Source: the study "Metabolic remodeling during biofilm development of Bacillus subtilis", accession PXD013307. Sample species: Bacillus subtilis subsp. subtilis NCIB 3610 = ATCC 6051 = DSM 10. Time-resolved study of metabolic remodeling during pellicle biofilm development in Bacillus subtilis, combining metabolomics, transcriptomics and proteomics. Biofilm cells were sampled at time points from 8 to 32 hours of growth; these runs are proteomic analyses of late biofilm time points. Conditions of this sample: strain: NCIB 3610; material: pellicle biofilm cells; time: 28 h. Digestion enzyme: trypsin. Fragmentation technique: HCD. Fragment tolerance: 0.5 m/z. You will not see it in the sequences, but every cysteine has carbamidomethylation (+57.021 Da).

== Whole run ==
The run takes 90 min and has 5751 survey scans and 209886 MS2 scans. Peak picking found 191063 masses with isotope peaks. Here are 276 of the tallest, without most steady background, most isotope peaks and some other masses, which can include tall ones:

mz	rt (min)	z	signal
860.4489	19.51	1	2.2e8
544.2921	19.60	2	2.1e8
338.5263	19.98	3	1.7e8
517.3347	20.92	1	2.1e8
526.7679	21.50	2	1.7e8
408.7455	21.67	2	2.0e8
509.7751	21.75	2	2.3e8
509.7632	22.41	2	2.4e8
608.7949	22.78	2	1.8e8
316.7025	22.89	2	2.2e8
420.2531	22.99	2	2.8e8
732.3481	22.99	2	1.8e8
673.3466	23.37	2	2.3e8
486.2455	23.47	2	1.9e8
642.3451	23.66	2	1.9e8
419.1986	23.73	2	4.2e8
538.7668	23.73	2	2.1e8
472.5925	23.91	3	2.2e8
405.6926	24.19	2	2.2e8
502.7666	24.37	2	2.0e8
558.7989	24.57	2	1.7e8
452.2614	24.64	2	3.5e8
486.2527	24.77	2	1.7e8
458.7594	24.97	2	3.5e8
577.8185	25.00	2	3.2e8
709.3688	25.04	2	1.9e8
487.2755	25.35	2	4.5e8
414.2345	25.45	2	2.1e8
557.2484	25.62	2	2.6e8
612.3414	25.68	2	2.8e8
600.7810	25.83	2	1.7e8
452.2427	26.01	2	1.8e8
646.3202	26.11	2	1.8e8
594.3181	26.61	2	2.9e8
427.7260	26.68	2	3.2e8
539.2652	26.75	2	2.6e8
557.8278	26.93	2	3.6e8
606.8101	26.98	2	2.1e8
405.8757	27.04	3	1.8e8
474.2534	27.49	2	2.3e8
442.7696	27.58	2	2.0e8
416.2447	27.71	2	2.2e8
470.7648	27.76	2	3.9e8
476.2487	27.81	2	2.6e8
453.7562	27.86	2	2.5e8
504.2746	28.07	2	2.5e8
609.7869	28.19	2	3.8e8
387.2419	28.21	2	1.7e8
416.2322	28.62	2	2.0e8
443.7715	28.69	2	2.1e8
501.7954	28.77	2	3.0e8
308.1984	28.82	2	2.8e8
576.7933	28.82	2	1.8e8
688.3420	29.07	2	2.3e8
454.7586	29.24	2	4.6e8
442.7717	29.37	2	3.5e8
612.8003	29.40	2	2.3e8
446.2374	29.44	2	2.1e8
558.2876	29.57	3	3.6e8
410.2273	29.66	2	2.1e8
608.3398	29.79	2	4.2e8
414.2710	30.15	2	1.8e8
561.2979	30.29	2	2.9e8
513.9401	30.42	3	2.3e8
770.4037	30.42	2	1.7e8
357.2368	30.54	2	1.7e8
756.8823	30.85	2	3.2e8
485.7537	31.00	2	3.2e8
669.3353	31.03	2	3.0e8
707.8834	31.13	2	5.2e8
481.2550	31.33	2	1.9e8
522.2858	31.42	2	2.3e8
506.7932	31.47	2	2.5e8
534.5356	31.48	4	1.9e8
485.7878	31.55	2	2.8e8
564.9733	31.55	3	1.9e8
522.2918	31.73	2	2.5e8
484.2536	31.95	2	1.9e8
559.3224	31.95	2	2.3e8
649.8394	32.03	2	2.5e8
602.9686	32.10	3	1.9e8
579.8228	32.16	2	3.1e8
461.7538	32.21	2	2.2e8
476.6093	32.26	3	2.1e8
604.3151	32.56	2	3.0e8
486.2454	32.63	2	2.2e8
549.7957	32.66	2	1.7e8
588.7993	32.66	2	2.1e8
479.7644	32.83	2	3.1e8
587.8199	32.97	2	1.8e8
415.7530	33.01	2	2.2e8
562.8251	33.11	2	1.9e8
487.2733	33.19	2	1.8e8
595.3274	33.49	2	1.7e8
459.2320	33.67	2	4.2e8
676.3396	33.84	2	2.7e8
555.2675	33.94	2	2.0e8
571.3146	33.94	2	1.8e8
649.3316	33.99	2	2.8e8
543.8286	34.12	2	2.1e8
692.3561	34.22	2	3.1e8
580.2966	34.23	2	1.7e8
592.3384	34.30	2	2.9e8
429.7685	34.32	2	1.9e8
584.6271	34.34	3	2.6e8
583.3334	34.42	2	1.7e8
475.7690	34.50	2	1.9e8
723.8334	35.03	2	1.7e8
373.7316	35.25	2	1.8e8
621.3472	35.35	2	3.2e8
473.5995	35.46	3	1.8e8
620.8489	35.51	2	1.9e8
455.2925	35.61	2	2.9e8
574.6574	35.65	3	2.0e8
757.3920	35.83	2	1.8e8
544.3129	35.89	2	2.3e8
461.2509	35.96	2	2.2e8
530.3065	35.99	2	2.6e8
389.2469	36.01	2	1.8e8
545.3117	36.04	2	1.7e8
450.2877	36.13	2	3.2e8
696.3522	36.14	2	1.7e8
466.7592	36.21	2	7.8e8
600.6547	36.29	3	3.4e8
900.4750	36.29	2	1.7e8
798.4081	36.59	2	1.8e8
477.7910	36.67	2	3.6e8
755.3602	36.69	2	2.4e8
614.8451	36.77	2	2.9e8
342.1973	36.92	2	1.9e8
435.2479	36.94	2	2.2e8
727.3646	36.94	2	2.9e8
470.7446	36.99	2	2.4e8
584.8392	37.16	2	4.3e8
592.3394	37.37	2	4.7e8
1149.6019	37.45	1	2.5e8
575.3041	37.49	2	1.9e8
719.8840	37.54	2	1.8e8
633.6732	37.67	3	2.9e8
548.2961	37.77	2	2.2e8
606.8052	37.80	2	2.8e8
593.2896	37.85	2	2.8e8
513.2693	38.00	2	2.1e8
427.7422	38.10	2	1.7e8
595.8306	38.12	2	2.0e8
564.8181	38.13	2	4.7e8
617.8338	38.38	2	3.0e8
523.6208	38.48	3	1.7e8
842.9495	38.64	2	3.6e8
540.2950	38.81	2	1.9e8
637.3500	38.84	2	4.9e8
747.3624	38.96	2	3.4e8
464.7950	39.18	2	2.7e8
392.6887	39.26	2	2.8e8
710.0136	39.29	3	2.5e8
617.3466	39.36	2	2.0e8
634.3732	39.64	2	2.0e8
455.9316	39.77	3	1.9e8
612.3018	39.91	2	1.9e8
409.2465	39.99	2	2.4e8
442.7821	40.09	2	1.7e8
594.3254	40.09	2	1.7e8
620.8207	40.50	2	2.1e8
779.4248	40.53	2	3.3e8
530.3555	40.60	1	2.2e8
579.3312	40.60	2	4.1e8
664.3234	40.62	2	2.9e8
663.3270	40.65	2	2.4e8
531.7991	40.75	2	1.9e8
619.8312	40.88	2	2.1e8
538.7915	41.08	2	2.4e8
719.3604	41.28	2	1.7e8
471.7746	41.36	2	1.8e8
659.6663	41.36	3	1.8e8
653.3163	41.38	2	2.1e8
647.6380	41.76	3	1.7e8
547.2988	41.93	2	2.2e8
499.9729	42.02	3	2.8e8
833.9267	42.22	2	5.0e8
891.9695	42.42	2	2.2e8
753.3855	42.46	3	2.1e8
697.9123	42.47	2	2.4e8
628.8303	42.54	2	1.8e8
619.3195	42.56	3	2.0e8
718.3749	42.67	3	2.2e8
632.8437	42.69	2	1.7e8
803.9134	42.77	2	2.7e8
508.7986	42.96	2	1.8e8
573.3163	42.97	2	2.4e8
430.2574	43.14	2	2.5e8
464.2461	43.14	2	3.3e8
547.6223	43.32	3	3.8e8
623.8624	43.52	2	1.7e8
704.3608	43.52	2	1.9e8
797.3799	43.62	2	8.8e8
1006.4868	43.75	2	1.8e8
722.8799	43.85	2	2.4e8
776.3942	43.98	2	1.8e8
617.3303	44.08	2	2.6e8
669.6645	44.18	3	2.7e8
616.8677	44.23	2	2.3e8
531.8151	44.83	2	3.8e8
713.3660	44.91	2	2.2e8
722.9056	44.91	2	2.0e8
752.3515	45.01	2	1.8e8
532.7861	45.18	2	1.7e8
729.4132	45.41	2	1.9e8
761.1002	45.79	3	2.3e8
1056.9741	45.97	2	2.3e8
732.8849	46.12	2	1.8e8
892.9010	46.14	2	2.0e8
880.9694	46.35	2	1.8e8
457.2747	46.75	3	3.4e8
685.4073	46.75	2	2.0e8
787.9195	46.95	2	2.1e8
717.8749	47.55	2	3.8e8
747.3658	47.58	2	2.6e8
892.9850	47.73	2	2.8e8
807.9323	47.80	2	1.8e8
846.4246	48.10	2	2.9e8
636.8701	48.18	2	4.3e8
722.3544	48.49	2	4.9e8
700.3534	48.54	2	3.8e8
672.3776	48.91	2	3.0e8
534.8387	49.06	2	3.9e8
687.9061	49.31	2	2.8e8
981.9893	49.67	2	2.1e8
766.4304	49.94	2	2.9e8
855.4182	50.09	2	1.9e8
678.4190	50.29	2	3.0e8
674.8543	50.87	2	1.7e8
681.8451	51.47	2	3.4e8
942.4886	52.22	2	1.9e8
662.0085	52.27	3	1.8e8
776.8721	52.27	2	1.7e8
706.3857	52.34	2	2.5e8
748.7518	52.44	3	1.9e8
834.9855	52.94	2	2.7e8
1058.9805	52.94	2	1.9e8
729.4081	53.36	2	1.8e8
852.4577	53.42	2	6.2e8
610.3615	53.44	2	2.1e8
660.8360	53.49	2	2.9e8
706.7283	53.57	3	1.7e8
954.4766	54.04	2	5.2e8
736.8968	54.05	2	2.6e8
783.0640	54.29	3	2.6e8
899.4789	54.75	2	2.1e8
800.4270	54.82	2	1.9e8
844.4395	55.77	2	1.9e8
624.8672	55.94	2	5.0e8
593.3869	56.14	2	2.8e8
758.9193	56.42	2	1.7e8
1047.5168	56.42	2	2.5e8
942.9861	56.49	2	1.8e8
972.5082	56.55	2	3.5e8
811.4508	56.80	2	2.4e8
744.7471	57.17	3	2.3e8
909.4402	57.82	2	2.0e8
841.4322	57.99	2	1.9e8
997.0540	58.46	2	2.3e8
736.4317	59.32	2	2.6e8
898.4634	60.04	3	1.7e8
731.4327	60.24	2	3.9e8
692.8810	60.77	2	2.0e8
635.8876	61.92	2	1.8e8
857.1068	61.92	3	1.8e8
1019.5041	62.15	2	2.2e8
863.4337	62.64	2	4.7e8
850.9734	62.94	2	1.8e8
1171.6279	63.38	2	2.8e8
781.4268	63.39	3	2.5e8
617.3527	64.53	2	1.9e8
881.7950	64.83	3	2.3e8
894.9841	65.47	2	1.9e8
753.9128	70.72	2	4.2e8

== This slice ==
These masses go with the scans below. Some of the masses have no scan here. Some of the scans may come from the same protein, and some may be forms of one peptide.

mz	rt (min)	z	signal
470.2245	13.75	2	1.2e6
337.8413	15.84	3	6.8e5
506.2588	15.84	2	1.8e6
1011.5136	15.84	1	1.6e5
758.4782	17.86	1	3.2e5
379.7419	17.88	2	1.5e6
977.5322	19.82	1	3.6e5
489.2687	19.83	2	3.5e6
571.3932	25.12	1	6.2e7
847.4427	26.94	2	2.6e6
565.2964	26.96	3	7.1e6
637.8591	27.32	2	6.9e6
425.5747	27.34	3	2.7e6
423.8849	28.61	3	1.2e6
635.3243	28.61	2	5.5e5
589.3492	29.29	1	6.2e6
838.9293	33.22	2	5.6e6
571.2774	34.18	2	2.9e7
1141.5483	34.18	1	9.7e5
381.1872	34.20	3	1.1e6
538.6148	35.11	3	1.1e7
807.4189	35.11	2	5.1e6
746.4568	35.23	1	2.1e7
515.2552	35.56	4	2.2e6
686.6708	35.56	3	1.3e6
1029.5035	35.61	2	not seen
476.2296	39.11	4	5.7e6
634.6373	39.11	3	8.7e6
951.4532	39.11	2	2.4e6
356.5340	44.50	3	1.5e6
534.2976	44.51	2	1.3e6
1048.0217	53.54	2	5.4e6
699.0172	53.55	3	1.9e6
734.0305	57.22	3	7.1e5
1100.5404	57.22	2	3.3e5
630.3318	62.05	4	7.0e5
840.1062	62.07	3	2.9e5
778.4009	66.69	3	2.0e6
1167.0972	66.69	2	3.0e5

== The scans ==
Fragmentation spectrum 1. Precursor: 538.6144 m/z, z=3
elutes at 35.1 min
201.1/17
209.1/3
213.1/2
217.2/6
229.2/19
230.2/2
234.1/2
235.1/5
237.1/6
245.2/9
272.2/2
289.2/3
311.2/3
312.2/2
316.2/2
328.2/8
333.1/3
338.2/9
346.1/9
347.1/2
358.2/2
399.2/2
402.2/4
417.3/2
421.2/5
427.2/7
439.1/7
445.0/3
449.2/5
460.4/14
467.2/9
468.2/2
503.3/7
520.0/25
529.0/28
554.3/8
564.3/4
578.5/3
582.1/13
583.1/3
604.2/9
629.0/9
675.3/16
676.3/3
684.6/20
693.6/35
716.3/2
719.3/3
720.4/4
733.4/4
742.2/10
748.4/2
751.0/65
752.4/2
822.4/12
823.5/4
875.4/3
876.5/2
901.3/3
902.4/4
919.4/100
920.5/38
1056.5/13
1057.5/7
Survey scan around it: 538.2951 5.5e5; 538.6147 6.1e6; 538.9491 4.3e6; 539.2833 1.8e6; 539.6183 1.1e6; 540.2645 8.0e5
Ions assigned: y2 at 289.2; y3 at 402.2; y4 at 503.3; y5 at 604.2; y6 at 675.3; y6 2+ at 338.2; y7 at 822.4; y8 at 919.4; y8 2+ at 460.4; y9 at 1056.5; y9 2+ at 529.0; y10 2+ at 578.5; y11 2+ at 629.0; y12 2+ at 693.6; y13 2+ at 751.0; b3 at 358.2; b13 2+ at 720.4; y8-NH3 at 902.4; a2 at 201.1; y6 isotope at 676.3; y7 isotope at 823.5; y8 isotope at 920.5; y9 isotope at 1057.5
Possible peptides: {"LDETVHPFATTLNR": "confident, 99%"}
Source protein: Carboxypeptidase 1 (ypwA, P50848)

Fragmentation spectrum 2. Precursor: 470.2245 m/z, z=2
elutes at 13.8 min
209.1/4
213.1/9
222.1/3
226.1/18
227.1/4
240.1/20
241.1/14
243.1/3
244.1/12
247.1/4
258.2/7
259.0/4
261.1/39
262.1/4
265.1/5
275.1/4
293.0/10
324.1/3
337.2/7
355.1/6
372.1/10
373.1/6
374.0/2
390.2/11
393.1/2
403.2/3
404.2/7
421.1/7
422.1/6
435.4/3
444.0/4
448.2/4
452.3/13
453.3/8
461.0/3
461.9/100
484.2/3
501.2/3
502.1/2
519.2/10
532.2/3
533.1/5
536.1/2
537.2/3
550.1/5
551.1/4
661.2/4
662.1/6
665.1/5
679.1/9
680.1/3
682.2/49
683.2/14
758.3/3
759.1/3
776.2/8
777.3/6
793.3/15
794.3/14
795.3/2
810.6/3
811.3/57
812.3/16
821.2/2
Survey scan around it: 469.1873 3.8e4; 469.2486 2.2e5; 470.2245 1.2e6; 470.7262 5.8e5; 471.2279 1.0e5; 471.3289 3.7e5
Ions assigned: y2 at 261.1; y3 at 390.2; y4 at 519.2; y5 at 682.2; y6 at 811.3; b2 at 258.2; b3 at 421.1; b4 at 550.1; b5 at 679.1; b6 at 793.3; y2-H2O at 243.1; y2-NH3 at 244.1; y3-H2O at 372.1; y4-H2O at 501.2; b2-H2O at 240.1; b3-H2O at 403.2; b3-NH3 at 404.2; b4-H2O at 532.2; b4-NH3 at 533.1; b5-H2O at 661.2; b6-NH3 at 776.2; a3 at 393.1; b5 isotope at 680.1; y5 isotope at 683.2; y6 isotope at 812.3
Possible peptides: {"KEYEENK": "confident, 99%"}
Source protein: Carboxypeptidase 1 (ypwA, P50848)

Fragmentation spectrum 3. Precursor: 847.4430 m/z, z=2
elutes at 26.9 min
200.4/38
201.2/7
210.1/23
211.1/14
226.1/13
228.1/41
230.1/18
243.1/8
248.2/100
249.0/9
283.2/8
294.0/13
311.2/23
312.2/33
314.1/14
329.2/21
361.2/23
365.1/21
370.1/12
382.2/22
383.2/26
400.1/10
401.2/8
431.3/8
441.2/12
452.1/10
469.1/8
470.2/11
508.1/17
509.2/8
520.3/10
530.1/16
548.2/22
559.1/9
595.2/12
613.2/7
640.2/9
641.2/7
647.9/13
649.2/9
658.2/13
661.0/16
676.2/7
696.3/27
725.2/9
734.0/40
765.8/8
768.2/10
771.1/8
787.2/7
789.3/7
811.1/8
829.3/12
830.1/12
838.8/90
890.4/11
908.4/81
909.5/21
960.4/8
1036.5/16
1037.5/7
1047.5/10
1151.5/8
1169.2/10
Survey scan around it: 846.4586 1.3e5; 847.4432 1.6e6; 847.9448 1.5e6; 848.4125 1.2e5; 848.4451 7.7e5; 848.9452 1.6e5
Ions assigned: y2 at 248.2; y3 at 361.2; y4 at 508.1; y5 at 595.2; y6 at 696.3; y7 at 811.1; y8 at 908.4; y9 at 1036.5; y12 2+ at 647.9; y14 2+ at 734.0; b2 at 228.1; b3 at 329.2; b4 at 400.1; b7 at 658.2; y2-H2O at 230.1; y8-H2O at 890.4; b2-H2O at 210.1; b3-H2O at 311.2; b3-NH3 at 312.2; b4-H2O at 382.2; b4-NH3 at 383.2; b5-H2O at 469.1; b5-NH3 at 470.2; b7-H2O at 640.2; b8-H2O at 768.2; prec-H2O 2+ at 838.8; y4 isotope at 509.2; y8 isotope at 909.5; y9 isotope at 1037.5
Possible peptides: {"QVTASGNKPDTSFITK": "possible, 50%", "QVTASGNKPDTSFLTK": "possible, 50%"}
Leucine and isoleucine cannot be told apart here.
Source protein: Carboxypeptidase 1 (ypwA, P50848)

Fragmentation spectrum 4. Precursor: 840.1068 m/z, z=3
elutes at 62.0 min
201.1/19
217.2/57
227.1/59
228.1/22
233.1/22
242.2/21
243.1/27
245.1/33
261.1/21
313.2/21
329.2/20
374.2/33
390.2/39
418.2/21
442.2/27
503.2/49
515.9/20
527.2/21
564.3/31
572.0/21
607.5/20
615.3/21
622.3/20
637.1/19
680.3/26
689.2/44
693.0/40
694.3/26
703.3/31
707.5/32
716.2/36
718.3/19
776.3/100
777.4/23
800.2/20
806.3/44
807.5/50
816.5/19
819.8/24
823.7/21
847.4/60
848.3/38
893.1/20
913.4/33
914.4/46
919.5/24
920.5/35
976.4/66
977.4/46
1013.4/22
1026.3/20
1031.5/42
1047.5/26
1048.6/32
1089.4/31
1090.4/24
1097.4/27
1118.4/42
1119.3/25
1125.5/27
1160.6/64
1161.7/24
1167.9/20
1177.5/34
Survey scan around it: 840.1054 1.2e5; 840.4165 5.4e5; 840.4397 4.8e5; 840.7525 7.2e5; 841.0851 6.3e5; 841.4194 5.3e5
Ions assigned: y4 at 564.3; y6 at 806.3; y7 at 919.5; y8 at 1047.5; b6 at 622.3; b11 2+ at 615.3; b16 2+ at 913.4; a3 at 245.1
Possible peptides: {"GKSDFSLFSPYLEQLIEFNKR": "probable, 90%"}
Source protein: Carboxypeptidase 1 (ypwA, P50848)

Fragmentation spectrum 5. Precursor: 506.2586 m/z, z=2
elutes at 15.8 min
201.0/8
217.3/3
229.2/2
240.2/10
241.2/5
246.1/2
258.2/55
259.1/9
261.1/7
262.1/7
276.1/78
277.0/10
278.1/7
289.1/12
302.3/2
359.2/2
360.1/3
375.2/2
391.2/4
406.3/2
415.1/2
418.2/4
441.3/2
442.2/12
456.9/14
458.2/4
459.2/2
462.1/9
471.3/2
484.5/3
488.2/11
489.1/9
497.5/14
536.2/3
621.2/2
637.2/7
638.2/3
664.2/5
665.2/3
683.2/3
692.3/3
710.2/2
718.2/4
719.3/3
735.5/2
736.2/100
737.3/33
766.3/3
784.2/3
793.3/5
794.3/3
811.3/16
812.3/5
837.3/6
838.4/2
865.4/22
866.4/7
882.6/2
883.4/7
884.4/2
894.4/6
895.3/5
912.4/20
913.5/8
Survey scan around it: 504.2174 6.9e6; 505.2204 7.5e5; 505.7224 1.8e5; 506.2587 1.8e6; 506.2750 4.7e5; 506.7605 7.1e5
Ions assigned: y2 at 276.1; y3 at 391.2; y6 at 811.3; y7 at 912.4; y7 2+ at 456.9; b2 at 201.0; b4 at 458.2; b5 at 621.2; b6 at 736.2; b7 at 865.4; y2-H2O at 258.2; y4-H2O at 536.2; y5-H2O at 692.3; y6-H2O at 793.3; y7-H2O at 894.4; b6-H2O at 718.2; prec-H2O 2+ at 497.5; b4 isotope at 459.2; b6 isotope at 737.3; y6 isotope at 812.3; b7 isotope at 866.4; y7 isotope at 913.5
Possible peptides: {"VTTRYDEK": "confident, 99%"}
Source protein: Carboxypeptidase 1 (ypwA, P50848)

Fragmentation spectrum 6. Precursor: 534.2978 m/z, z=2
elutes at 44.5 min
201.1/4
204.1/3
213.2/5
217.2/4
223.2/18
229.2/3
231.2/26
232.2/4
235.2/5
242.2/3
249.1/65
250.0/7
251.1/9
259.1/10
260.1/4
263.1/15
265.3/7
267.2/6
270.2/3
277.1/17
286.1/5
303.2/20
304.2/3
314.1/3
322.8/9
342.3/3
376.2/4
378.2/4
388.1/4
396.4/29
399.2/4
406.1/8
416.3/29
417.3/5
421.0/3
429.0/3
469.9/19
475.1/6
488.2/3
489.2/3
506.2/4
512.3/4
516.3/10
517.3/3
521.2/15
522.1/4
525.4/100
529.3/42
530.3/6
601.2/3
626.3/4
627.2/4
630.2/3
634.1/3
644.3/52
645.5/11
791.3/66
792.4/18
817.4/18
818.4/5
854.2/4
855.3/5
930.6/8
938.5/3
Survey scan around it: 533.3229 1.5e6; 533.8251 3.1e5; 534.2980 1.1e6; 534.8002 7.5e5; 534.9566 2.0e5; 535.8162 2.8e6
Ions assigned: y2 at 303.2; y3 at 416.3; y4 at 529.3; y5 at 644.3; y5 2+ at 322.8; y6 at 791.3; y6 2+ at 396.4; y7 at 938.5; y7 2+ at 469.9; b2 at 277.1; y2-NH3 at 286.1; y3-NH3 at 399.2; y5-H2O at 626.3; b2-H2O at 259.1; b3-H2O at 406.1; b4-H2O at 521.2; a2 at 249.1; prec-H2O 2+ at 525.4; y3 isotope at 417.3; b4-H2O isotope at 522.1; y4 isotope at 530.3; y5 isotope at 645.5; y6 isotope at 792.4
Possible peptides: {"EFFDLLKR": "confident, 99%"}
Source protein: Carboxypeptidase 1 (ypwA, P50848)

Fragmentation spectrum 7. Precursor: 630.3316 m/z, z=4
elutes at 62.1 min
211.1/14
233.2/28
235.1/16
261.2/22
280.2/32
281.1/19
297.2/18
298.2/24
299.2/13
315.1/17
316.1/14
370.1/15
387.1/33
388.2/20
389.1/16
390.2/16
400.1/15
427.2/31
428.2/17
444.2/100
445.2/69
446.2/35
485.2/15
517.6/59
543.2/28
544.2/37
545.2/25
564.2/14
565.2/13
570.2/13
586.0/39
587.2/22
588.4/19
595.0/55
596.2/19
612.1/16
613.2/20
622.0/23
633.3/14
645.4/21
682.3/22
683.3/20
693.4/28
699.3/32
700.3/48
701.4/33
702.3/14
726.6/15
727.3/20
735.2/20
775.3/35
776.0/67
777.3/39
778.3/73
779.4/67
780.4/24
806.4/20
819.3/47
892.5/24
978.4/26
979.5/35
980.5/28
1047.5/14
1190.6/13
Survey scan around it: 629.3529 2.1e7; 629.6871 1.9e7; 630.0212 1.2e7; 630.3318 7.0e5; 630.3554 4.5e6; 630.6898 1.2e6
The same neutral mass as scan 4, at another charge and at about the same time. Recurring here: scan 4's y4, y6 and y8.
Ions assigned: y4 at 564.2; y5 at 693.4; y6 at 806.4; y8 at 1047.5; y10 2+ at 645.4; y12 2+ at 775.3; y12 3+ at 517.6; y13 2+ at 819.3; y14 2+ at 892.5; y15 3+ at 633.3; b7 at 735.2; b17 2+ at 978.4; b4-H2O at 370.1; b9 2+ or y11 3+ at 485.2; y11 2+ or b13-H2O 2+ at 727.3
Possible peptides: {"GKSDFSLFSPYLEQLIEFNKR": "confident, 99%"}
Source protein: Carboxypeptidase 1 (ypwA, P50848)

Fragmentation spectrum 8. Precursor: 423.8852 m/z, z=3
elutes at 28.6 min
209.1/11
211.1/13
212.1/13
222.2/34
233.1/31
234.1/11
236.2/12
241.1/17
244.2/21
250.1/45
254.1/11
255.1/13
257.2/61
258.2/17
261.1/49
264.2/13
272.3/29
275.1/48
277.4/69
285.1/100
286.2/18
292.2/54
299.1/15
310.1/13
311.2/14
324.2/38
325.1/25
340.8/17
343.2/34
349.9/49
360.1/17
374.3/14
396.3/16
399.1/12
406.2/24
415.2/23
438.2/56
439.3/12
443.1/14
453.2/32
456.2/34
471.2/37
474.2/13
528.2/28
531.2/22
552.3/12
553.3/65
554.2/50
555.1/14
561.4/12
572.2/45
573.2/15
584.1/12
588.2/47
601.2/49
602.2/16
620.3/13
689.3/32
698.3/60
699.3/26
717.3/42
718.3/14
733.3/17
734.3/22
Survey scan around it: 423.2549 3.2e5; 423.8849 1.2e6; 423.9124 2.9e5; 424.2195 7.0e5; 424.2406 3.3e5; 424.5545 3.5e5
Ions assigned: y2 at 275.1; y3 at 438.2; y4 at 601.2; y5 at 698.3; y5 2+ at 349.9; b2 at 285.1; b3 at 471.2; b3 2+ at 236.2; b4 at 572.2; b3-H2O at 453.2; a3 at 443.1; y2-H2O or a2 at 257.2; y3 isotope at 439.3; b4 isotope at 573.2; y4 isotope at 602.2; y5 isotope at 699.3
Possible peptides: {"HFWTPYYKK": "confident, 99%"}
Source protein: Carboxypeptidase 1 (ypwA, P50848)

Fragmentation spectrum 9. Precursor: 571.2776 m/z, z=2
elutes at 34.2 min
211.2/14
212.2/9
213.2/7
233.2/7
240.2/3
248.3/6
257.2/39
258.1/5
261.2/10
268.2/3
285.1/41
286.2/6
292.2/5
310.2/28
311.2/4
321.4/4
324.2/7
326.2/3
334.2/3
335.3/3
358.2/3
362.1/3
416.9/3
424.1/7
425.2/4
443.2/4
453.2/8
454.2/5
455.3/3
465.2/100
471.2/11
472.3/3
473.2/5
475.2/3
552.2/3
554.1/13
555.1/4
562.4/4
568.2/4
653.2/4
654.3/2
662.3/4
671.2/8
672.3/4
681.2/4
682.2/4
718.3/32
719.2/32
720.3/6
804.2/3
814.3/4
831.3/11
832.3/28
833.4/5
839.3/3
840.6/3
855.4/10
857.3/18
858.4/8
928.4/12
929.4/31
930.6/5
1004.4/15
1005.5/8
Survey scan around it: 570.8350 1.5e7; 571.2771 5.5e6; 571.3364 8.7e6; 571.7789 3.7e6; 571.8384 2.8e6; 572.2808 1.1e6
Relative to scan 8, the neutral mass is about 128.09 Da lighter. The peaks in common include that scan's b2 and b3. Moved by the same mass: scan 8's y3 to 310.2 (y2 here), y4 to 473.2 (y3 here).
Ions assigned: y2 at 310.2; y3 at 473.2; y5 at 671.2; y6 at 857.3; y7 at 1004.4; b2 at 285.1; b3 at 471.2; b6 at 832.3; y2-H2O at 292.2; y6-H2O at 839.3; b3-H2O at 453.2; b4-H2O at 554.1; b6-H2O at 814.3; a2 at 257.2; a3 at 443.2; b3 isotope at 472.3; b4-H2O isotope at 555.1; y5 isotope at 672.3; b6 isotope at 833.4; y6 isotope at 858.4; y7 isotope at 1005.5
Possible peptides: {"HFWTPYYK": "confident, 99%"}
Source protein: Carboxypeptidase 1 (ypwA, P50848)

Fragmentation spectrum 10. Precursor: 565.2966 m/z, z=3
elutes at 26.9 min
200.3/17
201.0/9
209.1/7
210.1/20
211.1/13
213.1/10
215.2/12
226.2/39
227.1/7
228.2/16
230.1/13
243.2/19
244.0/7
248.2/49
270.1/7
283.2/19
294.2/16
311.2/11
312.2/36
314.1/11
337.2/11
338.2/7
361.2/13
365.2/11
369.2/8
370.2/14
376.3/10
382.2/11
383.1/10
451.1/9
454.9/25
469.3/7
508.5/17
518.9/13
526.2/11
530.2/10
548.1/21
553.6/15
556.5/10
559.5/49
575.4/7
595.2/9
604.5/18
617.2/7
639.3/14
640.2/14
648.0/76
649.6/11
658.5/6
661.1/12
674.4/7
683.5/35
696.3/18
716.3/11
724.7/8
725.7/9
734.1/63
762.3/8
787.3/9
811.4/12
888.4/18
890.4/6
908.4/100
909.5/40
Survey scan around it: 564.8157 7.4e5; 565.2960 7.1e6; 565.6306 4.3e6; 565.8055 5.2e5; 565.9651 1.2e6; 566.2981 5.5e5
Ions assigned: y2 at 248.2; y3 at 361.2; y4 at 508.5; y5 at 595.2; y6 at 696.3; y7 at 811.4; y8 at 908.4; y8 2+ at 454.9; y9 2+ at 518.9; y11 2+ at 604.5; y12 2+ at 648.0; y13 2+ at 683.5; y14 2+ at 734.1; b2 at 228.2; y2-H2O at 230.1; y13-H2O 2+ at 674.4; b2-H2O at 210.1; b3-H2O at 311.2; b3-NH3 at 312.2; b4-H2O at 382.2; b5-H2O at 469.3; prec-H2O 3+ at 559.5; y8 isotope at 909.5
Possible peptides: {"QVTASGNKPDTSFITK": "possible, 50%", "QVTASGNKPDTSFLTK": "possible, 50%"}
Leucine and isoleucine cannot be told apart here.
Source protein: Carboxypeptidase 1 (ypwA, P50848)

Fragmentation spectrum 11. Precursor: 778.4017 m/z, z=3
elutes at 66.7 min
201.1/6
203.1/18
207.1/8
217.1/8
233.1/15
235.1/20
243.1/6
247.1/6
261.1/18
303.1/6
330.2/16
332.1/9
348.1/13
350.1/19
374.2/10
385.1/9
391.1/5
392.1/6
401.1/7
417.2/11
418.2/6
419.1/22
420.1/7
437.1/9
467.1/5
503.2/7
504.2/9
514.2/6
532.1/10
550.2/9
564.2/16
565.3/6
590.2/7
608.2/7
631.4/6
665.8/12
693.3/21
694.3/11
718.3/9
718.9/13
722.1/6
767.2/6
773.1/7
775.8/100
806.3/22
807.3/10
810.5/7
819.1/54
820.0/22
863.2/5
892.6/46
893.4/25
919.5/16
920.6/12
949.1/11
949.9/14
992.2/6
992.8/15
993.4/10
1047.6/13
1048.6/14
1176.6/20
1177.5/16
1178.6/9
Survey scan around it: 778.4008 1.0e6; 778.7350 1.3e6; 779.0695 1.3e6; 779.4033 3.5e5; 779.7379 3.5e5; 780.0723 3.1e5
Compared with scan 7, this peptide measures about 185.11 Da lighter. The peaks in common include that scan's y4, y5, y6, y8, y13 2+ and y14 2+. Shifted by that mass: that scan's b7 to 550.2 (b5 here).
Ions assigned: y2 at 303.1; y3 at 417.2; y4 at 564.2; y5 at 693.3; y6 at 806.3; y7 at 919.5; y8 at 1047.6; y9 at 1176.6; y12 2+ at 775.8; y13 2+ at 819.1; y14 2+ at 892.6; y15 2+ at 949.1; y16 2+ at 992.8; b2 at 203.1; b3 at 350.1; b4 at 437.1; b5 at 550.2; b3-H2O at 332.1; b4-H2O at 419.1; b5-H2O at 532.1; b16-H2O 2+ at 949.9; b4-H2O isotope at 420.1; y4 isotope at 565.3; y5 isotope at 694.3; y6 isotope at 807.3; y9 isotope at 1177.5
Possible peptides: {"SDFSLFSPYLEQLIEFNKR": "confident, 99%"}
Source protein: Carboxypeptidase 1 (ypwA, P50848)

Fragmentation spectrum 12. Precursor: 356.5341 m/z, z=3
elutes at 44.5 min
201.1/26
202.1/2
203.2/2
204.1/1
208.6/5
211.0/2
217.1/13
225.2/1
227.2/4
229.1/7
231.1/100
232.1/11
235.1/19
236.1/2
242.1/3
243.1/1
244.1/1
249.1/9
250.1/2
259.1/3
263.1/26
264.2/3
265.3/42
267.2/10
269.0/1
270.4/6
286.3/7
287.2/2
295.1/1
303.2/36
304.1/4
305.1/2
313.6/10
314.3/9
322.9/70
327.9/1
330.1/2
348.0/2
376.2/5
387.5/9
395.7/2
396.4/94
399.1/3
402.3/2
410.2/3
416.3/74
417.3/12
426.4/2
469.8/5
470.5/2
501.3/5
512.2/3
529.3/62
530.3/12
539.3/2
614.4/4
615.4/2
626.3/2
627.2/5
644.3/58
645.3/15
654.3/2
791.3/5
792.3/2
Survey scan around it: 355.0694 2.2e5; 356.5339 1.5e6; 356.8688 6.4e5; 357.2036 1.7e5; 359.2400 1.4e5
Same neutral mass as scan 6, in a different charge state and at about the same time. Shared peaks include that scan's y2, y3, y4, y5, y5 2+, y6, y6 2+ and y7 2+.
Ions assigned: y2 at 303.2; y3 at 416.3; y3 2+ at 208.6; y4 at 529.3; y4 2+ at 265.3; y5 at 644.3; y5 2+ at 322.9; y6 at 791.3; y6 2+ at 396.4; y7 2+ at 469.8; y3-NH3 at 399.1; y6-H2O 2+ at 387.5; b2-H2O at 259.1; a2 at 249.1; y7 3+ or y5-H2O 2+ at 313.6; y3 isotope at 417.3; y4 isotope at 530.3; y5 isotope at 645.3; y6 isotope at 792.3
Possible peptides: {"EFFDLLKR": "confident, 99%"}
Source protein: Carboxypeptidase 1 (ypwA, P50848)

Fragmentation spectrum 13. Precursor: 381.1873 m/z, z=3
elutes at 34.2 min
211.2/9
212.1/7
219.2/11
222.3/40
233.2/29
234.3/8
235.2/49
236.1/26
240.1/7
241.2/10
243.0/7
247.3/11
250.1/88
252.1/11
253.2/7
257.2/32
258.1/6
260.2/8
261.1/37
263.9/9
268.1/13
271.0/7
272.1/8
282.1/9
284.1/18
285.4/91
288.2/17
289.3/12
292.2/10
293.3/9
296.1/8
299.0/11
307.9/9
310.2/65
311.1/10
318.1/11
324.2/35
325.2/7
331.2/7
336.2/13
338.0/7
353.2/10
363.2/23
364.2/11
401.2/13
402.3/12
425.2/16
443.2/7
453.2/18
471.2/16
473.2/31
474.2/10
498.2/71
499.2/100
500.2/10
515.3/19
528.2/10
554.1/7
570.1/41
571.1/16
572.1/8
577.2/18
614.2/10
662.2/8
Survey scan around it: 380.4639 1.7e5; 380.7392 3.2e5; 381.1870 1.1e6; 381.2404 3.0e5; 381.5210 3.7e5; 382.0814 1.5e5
The same neutral mass as scan 9, in a different charge state and at about the same time. The peaks in common include scan 9's b3, y2 and y3.
Ions assigned: y2 at 310.2; y3 at 473.2; y4 at 570.1; y5 2+ at 336.2; b3 at 471.2; b7 2+ at 498.2; y2-H2O at 292.2; b3-H2O at 453.2; a2 at 257.2; a3 at 443.2; y3 isotope at 474.2; y4 isotope at 571.1
Possible peptides: {"HFWTPYYK": "confident, 99%"}
Source protein: Carboxypeptidase 1 (ypwA, P50848)

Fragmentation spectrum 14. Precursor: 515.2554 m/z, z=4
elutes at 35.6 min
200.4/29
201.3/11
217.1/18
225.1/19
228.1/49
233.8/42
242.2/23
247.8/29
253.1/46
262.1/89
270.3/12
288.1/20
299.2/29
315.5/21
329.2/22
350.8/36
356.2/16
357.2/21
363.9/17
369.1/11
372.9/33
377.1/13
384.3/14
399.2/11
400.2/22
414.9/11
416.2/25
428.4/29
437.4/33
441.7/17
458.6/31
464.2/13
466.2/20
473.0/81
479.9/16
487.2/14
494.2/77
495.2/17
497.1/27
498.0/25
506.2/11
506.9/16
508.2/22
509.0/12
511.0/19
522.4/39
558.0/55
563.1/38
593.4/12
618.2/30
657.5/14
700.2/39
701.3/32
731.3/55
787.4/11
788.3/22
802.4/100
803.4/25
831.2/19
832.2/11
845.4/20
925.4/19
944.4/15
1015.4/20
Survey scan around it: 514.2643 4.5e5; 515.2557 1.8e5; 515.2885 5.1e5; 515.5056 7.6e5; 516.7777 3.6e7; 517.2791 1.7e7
Ions assigned: y2 at 262.1; y3 at 377.1; y4 at 563.1; y5 at 700.2; y5 2+ at 350.8; y6 at 831.2; y6 2+ at 416.2; y8 at 1015.4; y8 2+ at 508.2; y10 2+ at 593.4; b2 at 270.3; b3 at 357.2; b4 at 494.2; b4 2+ at 247.8; b6 2+ at 372.9; b7 2+ at 437.4; b8 2+ at 473.0; b2-NH3 at 253.1; a2 at 242.2; a3 or b5 2+ at 329.2; b9 2+ or y13 3+ at 522.4; b10 2+ or y9 2+ at 558.0; b5 or y11 2+ at 657.5; y7 or b8 at 944.4; prec-H2O 4+ at 511.0; b4 isotope at 495.2; y6 isotope at 832.2
Possible peptides: {"RISHYSEAVALMHWDSR": "confident, 99%"}
Source protein: Carboxypeptidase 1 (ypwA, P50848)

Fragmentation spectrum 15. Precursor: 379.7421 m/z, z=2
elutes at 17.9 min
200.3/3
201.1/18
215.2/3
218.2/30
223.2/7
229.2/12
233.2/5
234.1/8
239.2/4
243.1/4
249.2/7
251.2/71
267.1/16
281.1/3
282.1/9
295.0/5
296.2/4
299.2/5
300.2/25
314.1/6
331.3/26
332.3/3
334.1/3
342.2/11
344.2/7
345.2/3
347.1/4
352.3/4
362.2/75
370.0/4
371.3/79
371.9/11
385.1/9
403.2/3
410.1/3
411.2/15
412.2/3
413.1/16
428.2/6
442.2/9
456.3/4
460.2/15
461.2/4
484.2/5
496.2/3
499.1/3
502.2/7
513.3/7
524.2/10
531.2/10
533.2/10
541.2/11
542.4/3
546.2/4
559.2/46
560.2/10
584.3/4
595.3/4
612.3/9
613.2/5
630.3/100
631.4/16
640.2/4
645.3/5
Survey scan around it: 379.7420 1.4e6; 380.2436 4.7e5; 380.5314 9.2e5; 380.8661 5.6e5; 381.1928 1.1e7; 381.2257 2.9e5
Ions assigned: y2 at 218.2; y3 at 331.3; y4 at 460.2; y5 at 559.2; y6 at 630.3; b3 at 299.2; b4 at 428.2; b5 at 541.2; b6 at 612.3; y2-NH3 at 201.1; y4-H2O at 442.2; b3-H2O at 281.1; b3-NH3 at 282.1; b4-H2O at 410.1; b4-NH3 at 411.2; b5-NH3 at 524.2; b6-NH3 at 595.3; b4-NH3 isotope at 412.2; y4 isotope at 461.2; y5 isotope at 560.2; y6 isotope at 631.4
Possible peptides: {"KAVELAK": "confident, 99%"}
Source protein: Carboxypeptidase 1 (ypwA, P50848)

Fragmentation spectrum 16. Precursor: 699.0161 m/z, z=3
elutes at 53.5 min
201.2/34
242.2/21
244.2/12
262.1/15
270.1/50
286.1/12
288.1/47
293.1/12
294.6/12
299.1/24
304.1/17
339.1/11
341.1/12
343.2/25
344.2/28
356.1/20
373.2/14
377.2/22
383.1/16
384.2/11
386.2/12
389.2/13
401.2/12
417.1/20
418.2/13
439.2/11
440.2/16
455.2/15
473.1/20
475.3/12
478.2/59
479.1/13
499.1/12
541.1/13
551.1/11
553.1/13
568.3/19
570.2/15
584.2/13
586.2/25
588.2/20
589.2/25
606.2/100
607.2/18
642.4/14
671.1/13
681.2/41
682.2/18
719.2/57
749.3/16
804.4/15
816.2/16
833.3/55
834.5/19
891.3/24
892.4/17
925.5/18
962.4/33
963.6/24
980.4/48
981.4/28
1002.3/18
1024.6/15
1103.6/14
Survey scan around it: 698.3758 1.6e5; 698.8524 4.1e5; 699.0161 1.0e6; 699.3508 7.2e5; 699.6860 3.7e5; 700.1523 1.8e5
Ions assigned: y3 at 377.2; y4 at 478.2; y5 at 606.2; y6 at 719.2; y7 at 833.3; y7 2+ at 417.1; y8 at 980.4; b3 at 288.1; b4 at 401.2; b6 at 586.2; y5-H2O at 588.2; y5-NH3 at 589.2; y8-H2O at 962.4; b3-H2O at 270.1; b4-H2O at 383.1; b5-H2O at 440.2; b7-H2O at 681.2; a4 at 373.2; b2 or b4 2+ at 201.2; y4 isotope at 479.1; y5 isotope at 607.2; b7-H2O isotope at 682.2; y7 isotope at 834.5; y8-H2O isotope at 963.6; y8 isotope at 981.4
Possible peptides: {"AESIGQLSTDIFNIQTSDR": "confident, 99%"}
Source protein: Carboxypeptidase 1 (ypwA, P50848)

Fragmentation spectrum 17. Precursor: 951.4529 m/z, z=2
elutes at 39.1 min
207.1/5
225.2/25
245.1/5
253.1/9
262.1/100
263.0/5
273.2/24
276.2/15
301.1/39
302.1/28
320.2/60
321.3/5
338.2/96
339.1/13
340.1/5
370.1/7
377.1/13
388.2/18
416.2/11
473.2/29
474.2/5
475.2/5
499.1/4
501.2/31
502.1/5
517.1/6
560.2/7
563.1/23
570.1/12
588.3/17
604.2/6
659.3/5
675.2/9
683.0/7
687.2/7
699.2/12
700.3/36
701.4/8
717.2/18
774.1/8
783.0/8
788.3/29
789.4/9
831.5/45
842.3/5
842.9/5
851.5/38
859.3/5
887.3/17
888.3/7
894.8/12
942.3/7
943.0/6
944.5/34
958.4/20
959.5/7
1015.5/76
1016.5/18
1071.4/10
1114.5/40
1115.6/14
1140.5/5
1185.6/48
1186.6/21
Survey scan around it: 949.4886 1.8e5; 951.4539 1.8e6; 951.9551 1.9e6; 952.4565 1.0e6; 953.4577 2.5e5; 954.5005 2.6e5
Compared with scan 14, this peptide measures about 156.10 Da lighter. Shared peaks include that scan's y2, y3, y4, y5, y6 and y8. Shifted by that mass: scan 14's b4 to 338.2 (b3 here).
Ions assigned: y2 at 262.1; y3 at 377.1; y4 at 563.1; y5 at 700.3; y6 at 831.5; y7 at 944.5; y8 at 1015.5; y9 at 1114.5; y10 at 1185.6; y13 2+ at 783.0; y14 2+ at 851.5; y15 2+ at 894.8; b3 at 338.2; b4 at 501.2; b5 at 588.3; b6 at 717.2; b7 at 788.3; b8 at 887.3; b9 at 958.4; b10 at 1071.4; y2-NH3 at 245.1; b3-H2O at 320.2; b6-H2O at 699.2; a4 at 473.2; a5 at 560.2; a8 at 859.3; b4 isotope at 502.1; b7 isotope at 789.4; b8 isotope at 888.3; b9 isotope at 959.5; y8 isotope at 1016.5; y9 isotope at 1115.6; y10 isotope at 1186.6
Possible peptides: {"ISHYSEAVALMHWDSR": "confident, 99%"}
Source protein: Carboxypeptidase 1 (ypwA, P50848)

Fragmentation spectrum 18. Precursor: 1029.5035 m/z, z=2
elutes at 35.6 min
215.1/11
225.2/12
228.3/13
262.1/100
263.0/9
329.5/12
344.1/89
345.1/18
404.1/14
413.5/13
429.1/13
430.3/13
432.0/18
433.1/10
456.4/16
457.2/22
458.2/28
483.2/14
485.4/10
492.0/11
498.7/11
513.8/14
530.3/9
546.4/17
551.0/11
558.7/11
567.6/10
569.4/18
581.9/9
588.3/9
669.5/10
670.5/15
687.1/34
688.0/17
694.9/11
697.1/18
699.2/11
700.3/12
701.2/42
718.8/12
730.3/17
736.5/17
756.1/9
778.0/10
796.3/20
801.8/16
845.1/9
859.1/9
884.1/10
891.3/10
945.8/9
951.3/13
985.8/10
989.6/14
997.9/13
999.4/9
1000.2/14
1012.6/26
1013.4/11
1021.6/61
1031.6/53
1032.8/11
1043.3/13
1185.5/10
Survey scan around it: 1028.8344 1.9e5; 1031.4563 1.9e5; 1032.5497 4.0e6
Against scan 17, this peptide measures about 156.10 Da heavier. The peaks in common include that scan's y2, y5 and y10.
Ions assigned: y2 at 262.1; y5 at 700.3; y10 at 1185.5; y12 2+ at 701.2
Possible peptides: {"RISHYSEAVALMHWDSR": "probable, 90%"}
Source protein: Carboxypeptidase 1 (ypwA, P50848)

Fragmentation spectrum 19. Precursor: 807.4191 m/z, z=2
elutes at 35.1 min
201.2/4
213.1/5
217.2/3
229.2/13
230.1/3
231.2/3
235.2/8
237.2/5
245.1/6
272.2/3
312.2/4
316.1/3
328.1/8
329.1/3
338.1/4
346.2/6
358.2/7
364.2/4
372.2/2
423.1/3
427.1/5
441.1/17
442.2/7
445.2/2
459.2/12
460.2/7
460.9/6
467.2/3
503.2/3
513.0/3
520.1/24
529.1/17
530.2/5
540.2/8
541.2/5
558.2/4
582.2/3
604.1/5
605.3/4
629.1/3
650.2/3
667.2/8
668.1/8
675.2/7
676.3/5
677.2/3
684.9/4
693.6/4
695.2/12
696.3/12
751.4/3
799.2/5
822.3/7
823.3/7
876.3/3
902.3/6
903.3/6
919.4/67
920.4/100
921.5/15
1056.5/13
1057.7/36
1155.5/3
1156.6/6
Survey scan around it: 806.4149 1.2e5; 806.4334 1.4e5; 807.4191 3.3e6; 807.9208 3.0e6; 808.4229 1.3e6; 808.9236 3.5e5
Same neutral mass as scan 1, in a different charge state and at about the same time. Recurring here: scan 1's b3, y4, y6, y7, y8, y9 and y9 2+.
Ions assigned: y4 at 503.2; y6 at 675.2; y7 at 822.3; y8 at 919.4; y9 at 1056.5; y9 2+ at 529.1; y10 at 1155.5; b2 at 229.2; b3 at 358.2; b4 at 459.2; b5 at 558.2; b6 at 695.2; y8-NH3 at 902.3; b4-H2O at 441.1; b5-H2O at 540.2; a2 at 201.2; a6 at 667.2; b4-H2O isotope at 442.2
Possible peptides: {"LDETVHPFATTLNR": "confident, 99%"}
Source protein: Carboxypeptidase 1 (ypwA, P50848)

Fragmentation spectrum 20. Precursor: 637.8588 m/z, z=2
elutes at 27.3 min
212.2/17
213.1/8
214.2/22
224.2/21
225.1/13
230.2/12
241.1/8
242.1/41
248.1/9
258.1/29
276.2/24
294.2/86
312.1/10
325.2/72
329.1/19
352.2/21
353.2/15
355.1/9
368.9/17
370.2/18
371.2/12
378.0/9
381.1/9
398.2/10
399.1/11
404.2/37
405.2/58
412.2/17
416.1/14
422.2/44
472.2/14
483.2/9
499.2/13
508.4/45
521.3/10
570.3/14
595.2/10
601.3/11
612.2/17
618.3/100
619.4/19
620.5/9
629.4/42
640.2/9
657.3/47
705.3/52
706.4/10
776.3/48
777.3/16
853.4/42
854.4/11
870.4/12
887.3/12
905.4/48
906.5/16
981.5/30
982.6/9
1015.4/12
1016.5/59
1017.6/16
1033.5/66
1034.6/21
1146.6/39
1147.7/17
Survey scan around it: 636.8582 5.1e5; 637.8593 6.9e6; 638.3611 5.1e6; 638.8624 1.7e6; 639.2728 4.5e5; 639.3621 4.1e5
Ions assigned: y2 at 294.2; y3 at 422.2; y4 at 521.3; y5 at 618.3; y6 at 705.3; y7 at 776.3; y8 at 905.4; y9 at 1033.5; y10 at 1146.6; b2 at 242.1; b3 at 370.2; b4 at 499.2; b5 at 570.3; b6 at 657.3; b8 at 853.4; b9 at 981.5; y2-H2O at 276.2; y3-H2O at 404.2; y3-NH3 at 405.2; y5-NH3 at 601.3; b2-H2O at 224.2; b3-H2O at 352.2; b6-NH3 at 640.2; a2 at 214.2; y5 isotope at 619.4; y6 isotope at 706.4; y7 isotope at 777.3; b8 isotope at 854.4; y8 isotope at 906.5; b9 isotope at 982.6; y9 isotope at 1034.6; y10 isotope at 1147.7
Possible peptides: {"KIQEASPVQFK": "confident, 99%"}
Source protein: Carboxypeptidase 1 (ypwA, P50848)

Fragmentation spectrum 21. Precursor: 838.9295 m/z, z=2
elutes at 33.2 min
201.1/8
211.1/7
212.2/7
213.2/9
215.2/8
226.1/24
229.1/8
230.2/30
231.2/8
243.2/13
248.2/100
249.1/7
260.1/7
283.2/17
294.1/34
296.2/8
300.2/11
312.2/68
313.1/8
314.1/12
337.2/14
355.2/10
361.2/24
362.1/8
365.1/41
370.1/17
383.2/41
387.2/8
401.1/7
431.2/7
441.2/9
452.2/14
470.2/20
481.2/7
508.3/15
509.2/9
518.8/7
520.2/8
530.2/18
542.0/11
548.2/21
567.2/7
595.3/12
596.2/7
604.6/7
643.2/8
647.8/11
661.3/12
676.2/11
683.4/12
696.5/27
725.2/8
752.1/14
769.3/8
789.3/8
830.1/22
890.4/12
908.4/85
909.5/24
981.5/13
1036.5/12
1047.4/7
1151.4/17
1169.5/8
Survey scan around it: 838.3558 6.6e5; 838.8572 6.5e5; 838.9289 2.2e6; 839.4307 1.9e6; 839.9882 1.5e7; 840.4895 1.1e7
Ions assigned: y2 at 248.2; y3 at 361.2; y4 at 508.3; y5 at 595.3; y6 at 696.5; y8 at 908.4; y9 at 1036.5; y9 2+ at 518.8; y11 2+ at 604.6; y12 2+ at 647.8; y13 2+ at 683.4; b2 at 211.1; b3 at 312.2; b4 at 383.2; b5 at 470.2; b8 at 769.3; b10 at 981.5; b12 at 1169.5; y2-H2O at 230.2; y8-H2O at 890.4; b3-H2O at 294.1; b4-H2O at 365.1; b5-H2O at 452.2; a4 at 355.2; prec-H2O 2+ at 830.1; y3 isotope at 362.1; y8 isotope at 909.5
Possible peptides: {"[-17.0265]-QVTASGNKPDTSFITK": "possible, 50%", "[-17.0265]-QVTASGNKPDTSFLTK": "possible, 50%"}
Leucine and isoleucine cannot be told apart here.
Source protein: Carboxypeptidase 1 (ypwA, P50848)

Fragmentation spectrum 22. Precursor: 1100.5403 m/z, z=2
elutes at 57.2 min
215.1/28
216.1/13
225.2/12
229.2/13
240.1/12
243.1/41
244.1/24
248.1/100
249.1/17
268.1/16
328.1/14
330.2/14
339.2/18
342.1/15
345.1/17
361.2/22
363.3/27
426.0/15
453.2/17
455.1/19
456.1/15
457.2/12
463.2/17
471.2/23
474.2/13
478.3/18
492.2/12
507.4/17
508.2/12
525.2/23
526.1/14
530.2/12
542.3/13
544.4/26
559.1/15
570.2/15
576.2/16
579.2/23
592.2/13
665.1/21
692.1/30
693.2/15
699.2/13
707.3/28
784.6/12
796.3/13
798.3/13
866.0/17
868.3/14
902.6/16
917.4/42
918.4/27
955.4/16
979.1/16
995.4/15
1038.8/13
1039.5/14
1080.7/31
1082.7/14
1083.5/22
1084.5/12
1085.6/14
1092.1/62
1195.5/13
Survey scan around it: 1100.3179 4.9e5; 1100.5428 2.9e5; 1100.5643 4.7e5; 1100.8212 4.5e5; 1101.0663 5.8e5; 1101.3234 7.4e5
Ions assigned: y2 at 248.1; y3 at 363.3; y4 at 492.2; y5 at 579.2; b2 at 243.1; b4 at 471.2; b5 at 570.2; y3-H2O at 345.1; y4-H2O at 474.2; b2-H2O at 225.2; b4-H2O at 453.2; a2 at 215.1; a5 at 542.3
Possible peptides: {"ELIDVLYERFDDLSEDTK": "probable, 90%"}
Source protein: Carboxypeptidase 1 (ypwA, P50848)

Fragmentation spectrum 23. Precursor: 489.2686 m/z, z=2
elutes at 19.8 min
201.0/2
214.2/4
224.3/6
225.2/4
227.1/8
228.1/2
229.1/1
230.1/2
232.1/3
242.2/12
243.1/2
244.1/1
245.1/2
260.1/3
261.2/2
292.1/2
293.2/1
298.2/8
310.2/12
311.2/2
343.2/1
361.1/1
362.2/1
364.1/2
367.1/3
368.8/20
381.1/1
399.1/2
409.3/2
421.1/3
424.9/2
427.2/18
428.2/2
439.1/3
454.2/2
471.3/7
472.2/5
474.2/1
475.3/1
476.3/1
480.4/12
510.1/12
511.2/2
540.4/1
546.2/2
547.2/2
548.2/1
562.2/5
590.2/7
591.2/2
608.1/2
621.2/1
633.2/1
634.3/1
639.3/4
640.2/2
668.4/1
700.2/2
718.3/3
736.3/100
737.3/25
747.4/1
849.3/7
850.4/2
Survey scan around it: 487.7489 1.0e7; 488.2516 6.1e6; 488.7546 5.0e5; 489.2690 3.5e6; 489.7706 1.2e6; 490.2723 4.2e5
Ions assigned: y2 at 310.2; y3 at 439.1; y4 at 510.1; y5 at 639.3; y6 at 736.3; y6 2+ at 368.8; y7 at 849.3; b2 at 242.2; y3-H2O at 421.1; y6-H2O at 718.3; b2-H2O at 224.3; a2 at 214.2; prec-H2O 2+ at 480.4; y4 isotope at 511.2; y5 isotope at 640.2; y6 isotope at 737.3; y7 isotope at 850.4
Possible peptides: {"KIPEAEYK": "confident, 99%"}
Source protein: Carboxypeptidase 1 (ypwA, P50848)

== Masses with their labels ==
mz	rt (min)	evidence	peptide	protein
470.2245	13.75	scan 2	KEYEENK	ypwA
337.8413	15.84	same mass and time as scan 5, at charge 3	VTTRYDEK	ypwA
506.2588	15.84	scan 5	VTTRYDEK	ypwA
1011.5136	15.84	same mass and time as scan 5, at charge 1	VTTRYDEK	ypwA
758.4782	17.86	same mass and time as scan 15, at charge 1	KAVELAK	ypwA
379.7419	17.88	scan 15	KAVELAK	ypwA
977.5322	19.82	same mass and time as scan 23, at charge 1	KIPEAEYK	ypwA
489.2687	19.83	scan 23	KIPEAEYK	ypwA
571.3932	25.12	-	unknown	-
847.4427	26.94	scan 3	QVTASGNKPDTSFITK (I or L uncertain)	ypwA
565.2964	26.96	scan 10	QVTASGNKPDTSFITK (I or L uncertain)	ypwA
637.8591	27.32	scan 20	KIQEASPVQFK	ypwA
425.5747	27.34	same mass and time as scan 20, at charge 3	KIQEASPVQFK	ypwA
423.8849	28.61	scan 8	HFWTPYYKK	ypwA
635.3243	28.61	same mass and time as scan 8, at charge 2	HFWTPYYKK	ypwA
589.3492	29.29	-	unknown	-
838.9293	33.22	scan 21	[-17.0265]-QVTASGNKPDTSFITK (I or L uncertain)	ypwA
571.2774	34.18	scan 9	HFWTPYYK	ypwA
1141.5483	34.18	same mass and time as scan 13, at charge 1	HFWTPYYK	ypwA
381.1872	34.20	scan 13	HFWTPYYK	ypwA
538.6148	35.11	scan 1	LDETVHPFATTLNR	ypwA
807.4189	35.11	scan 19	LDETVHPFATTLNR	ypwA
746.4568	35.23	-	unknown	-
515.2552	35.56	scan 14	RISHYSEAVALMHWDSR	ypwA
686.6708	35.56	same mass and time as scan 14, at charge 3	RISHYSEAVALMHWDSR	ypwA
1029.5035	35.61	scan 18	RISHYSEAVALMHWDSR	ypwA
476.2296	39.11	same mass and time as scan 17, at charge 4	ISHYSEAVALMHWDSR	ypwA
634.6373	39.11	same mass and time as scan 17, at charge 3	ISHYSEAVALMHWDSR	ypwA
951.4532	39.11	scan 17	ISHYSEAVALMHWDSR	ypwA
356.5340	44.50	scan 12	EFFDLLKR	ypwA
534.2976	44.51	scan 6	EFFDLLKR	ypwA
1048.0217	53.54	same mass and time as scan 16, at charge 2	AESIGQLSTDIFNIQTSDR	ypwA
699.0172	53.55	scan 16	AESIGQLSTDIFNIQTSDR	ypwA
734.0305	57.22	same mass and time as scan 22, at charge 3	ELIDVLYERFDDLSEDTK	ypwA
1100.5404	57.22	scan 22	ELIDVLYERFDDLSEDTK	ypwA
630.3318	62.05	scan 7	GKSDFSLFSPYLEQLIEFNKR	ypwA
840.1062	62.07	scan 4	GKSDFSLFSPYLEQLIEFNKR	ypwA
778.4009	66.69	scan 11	SDFSLFSPYLEQLIEFNKR	ypwA
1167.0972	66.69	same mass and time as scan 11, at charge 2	SDFSLFSPYLEQLIEFNKR	ypwA

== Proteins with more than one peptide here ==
- Scans 1, 2, 3, 4, 5, 6, 7, 8, 9, 10, 11, 12, 13, 14, 15, 16, 17, 18, 19, 20, 21, 22 and 23: 16 peptides of Carboxypeptidase 1 (ypwA, P50848). These scans cover residues 9-32, 44-62, 65-104, 122-142, 187-202, 229-242, 247-254 and 310-328 of its 501 residues.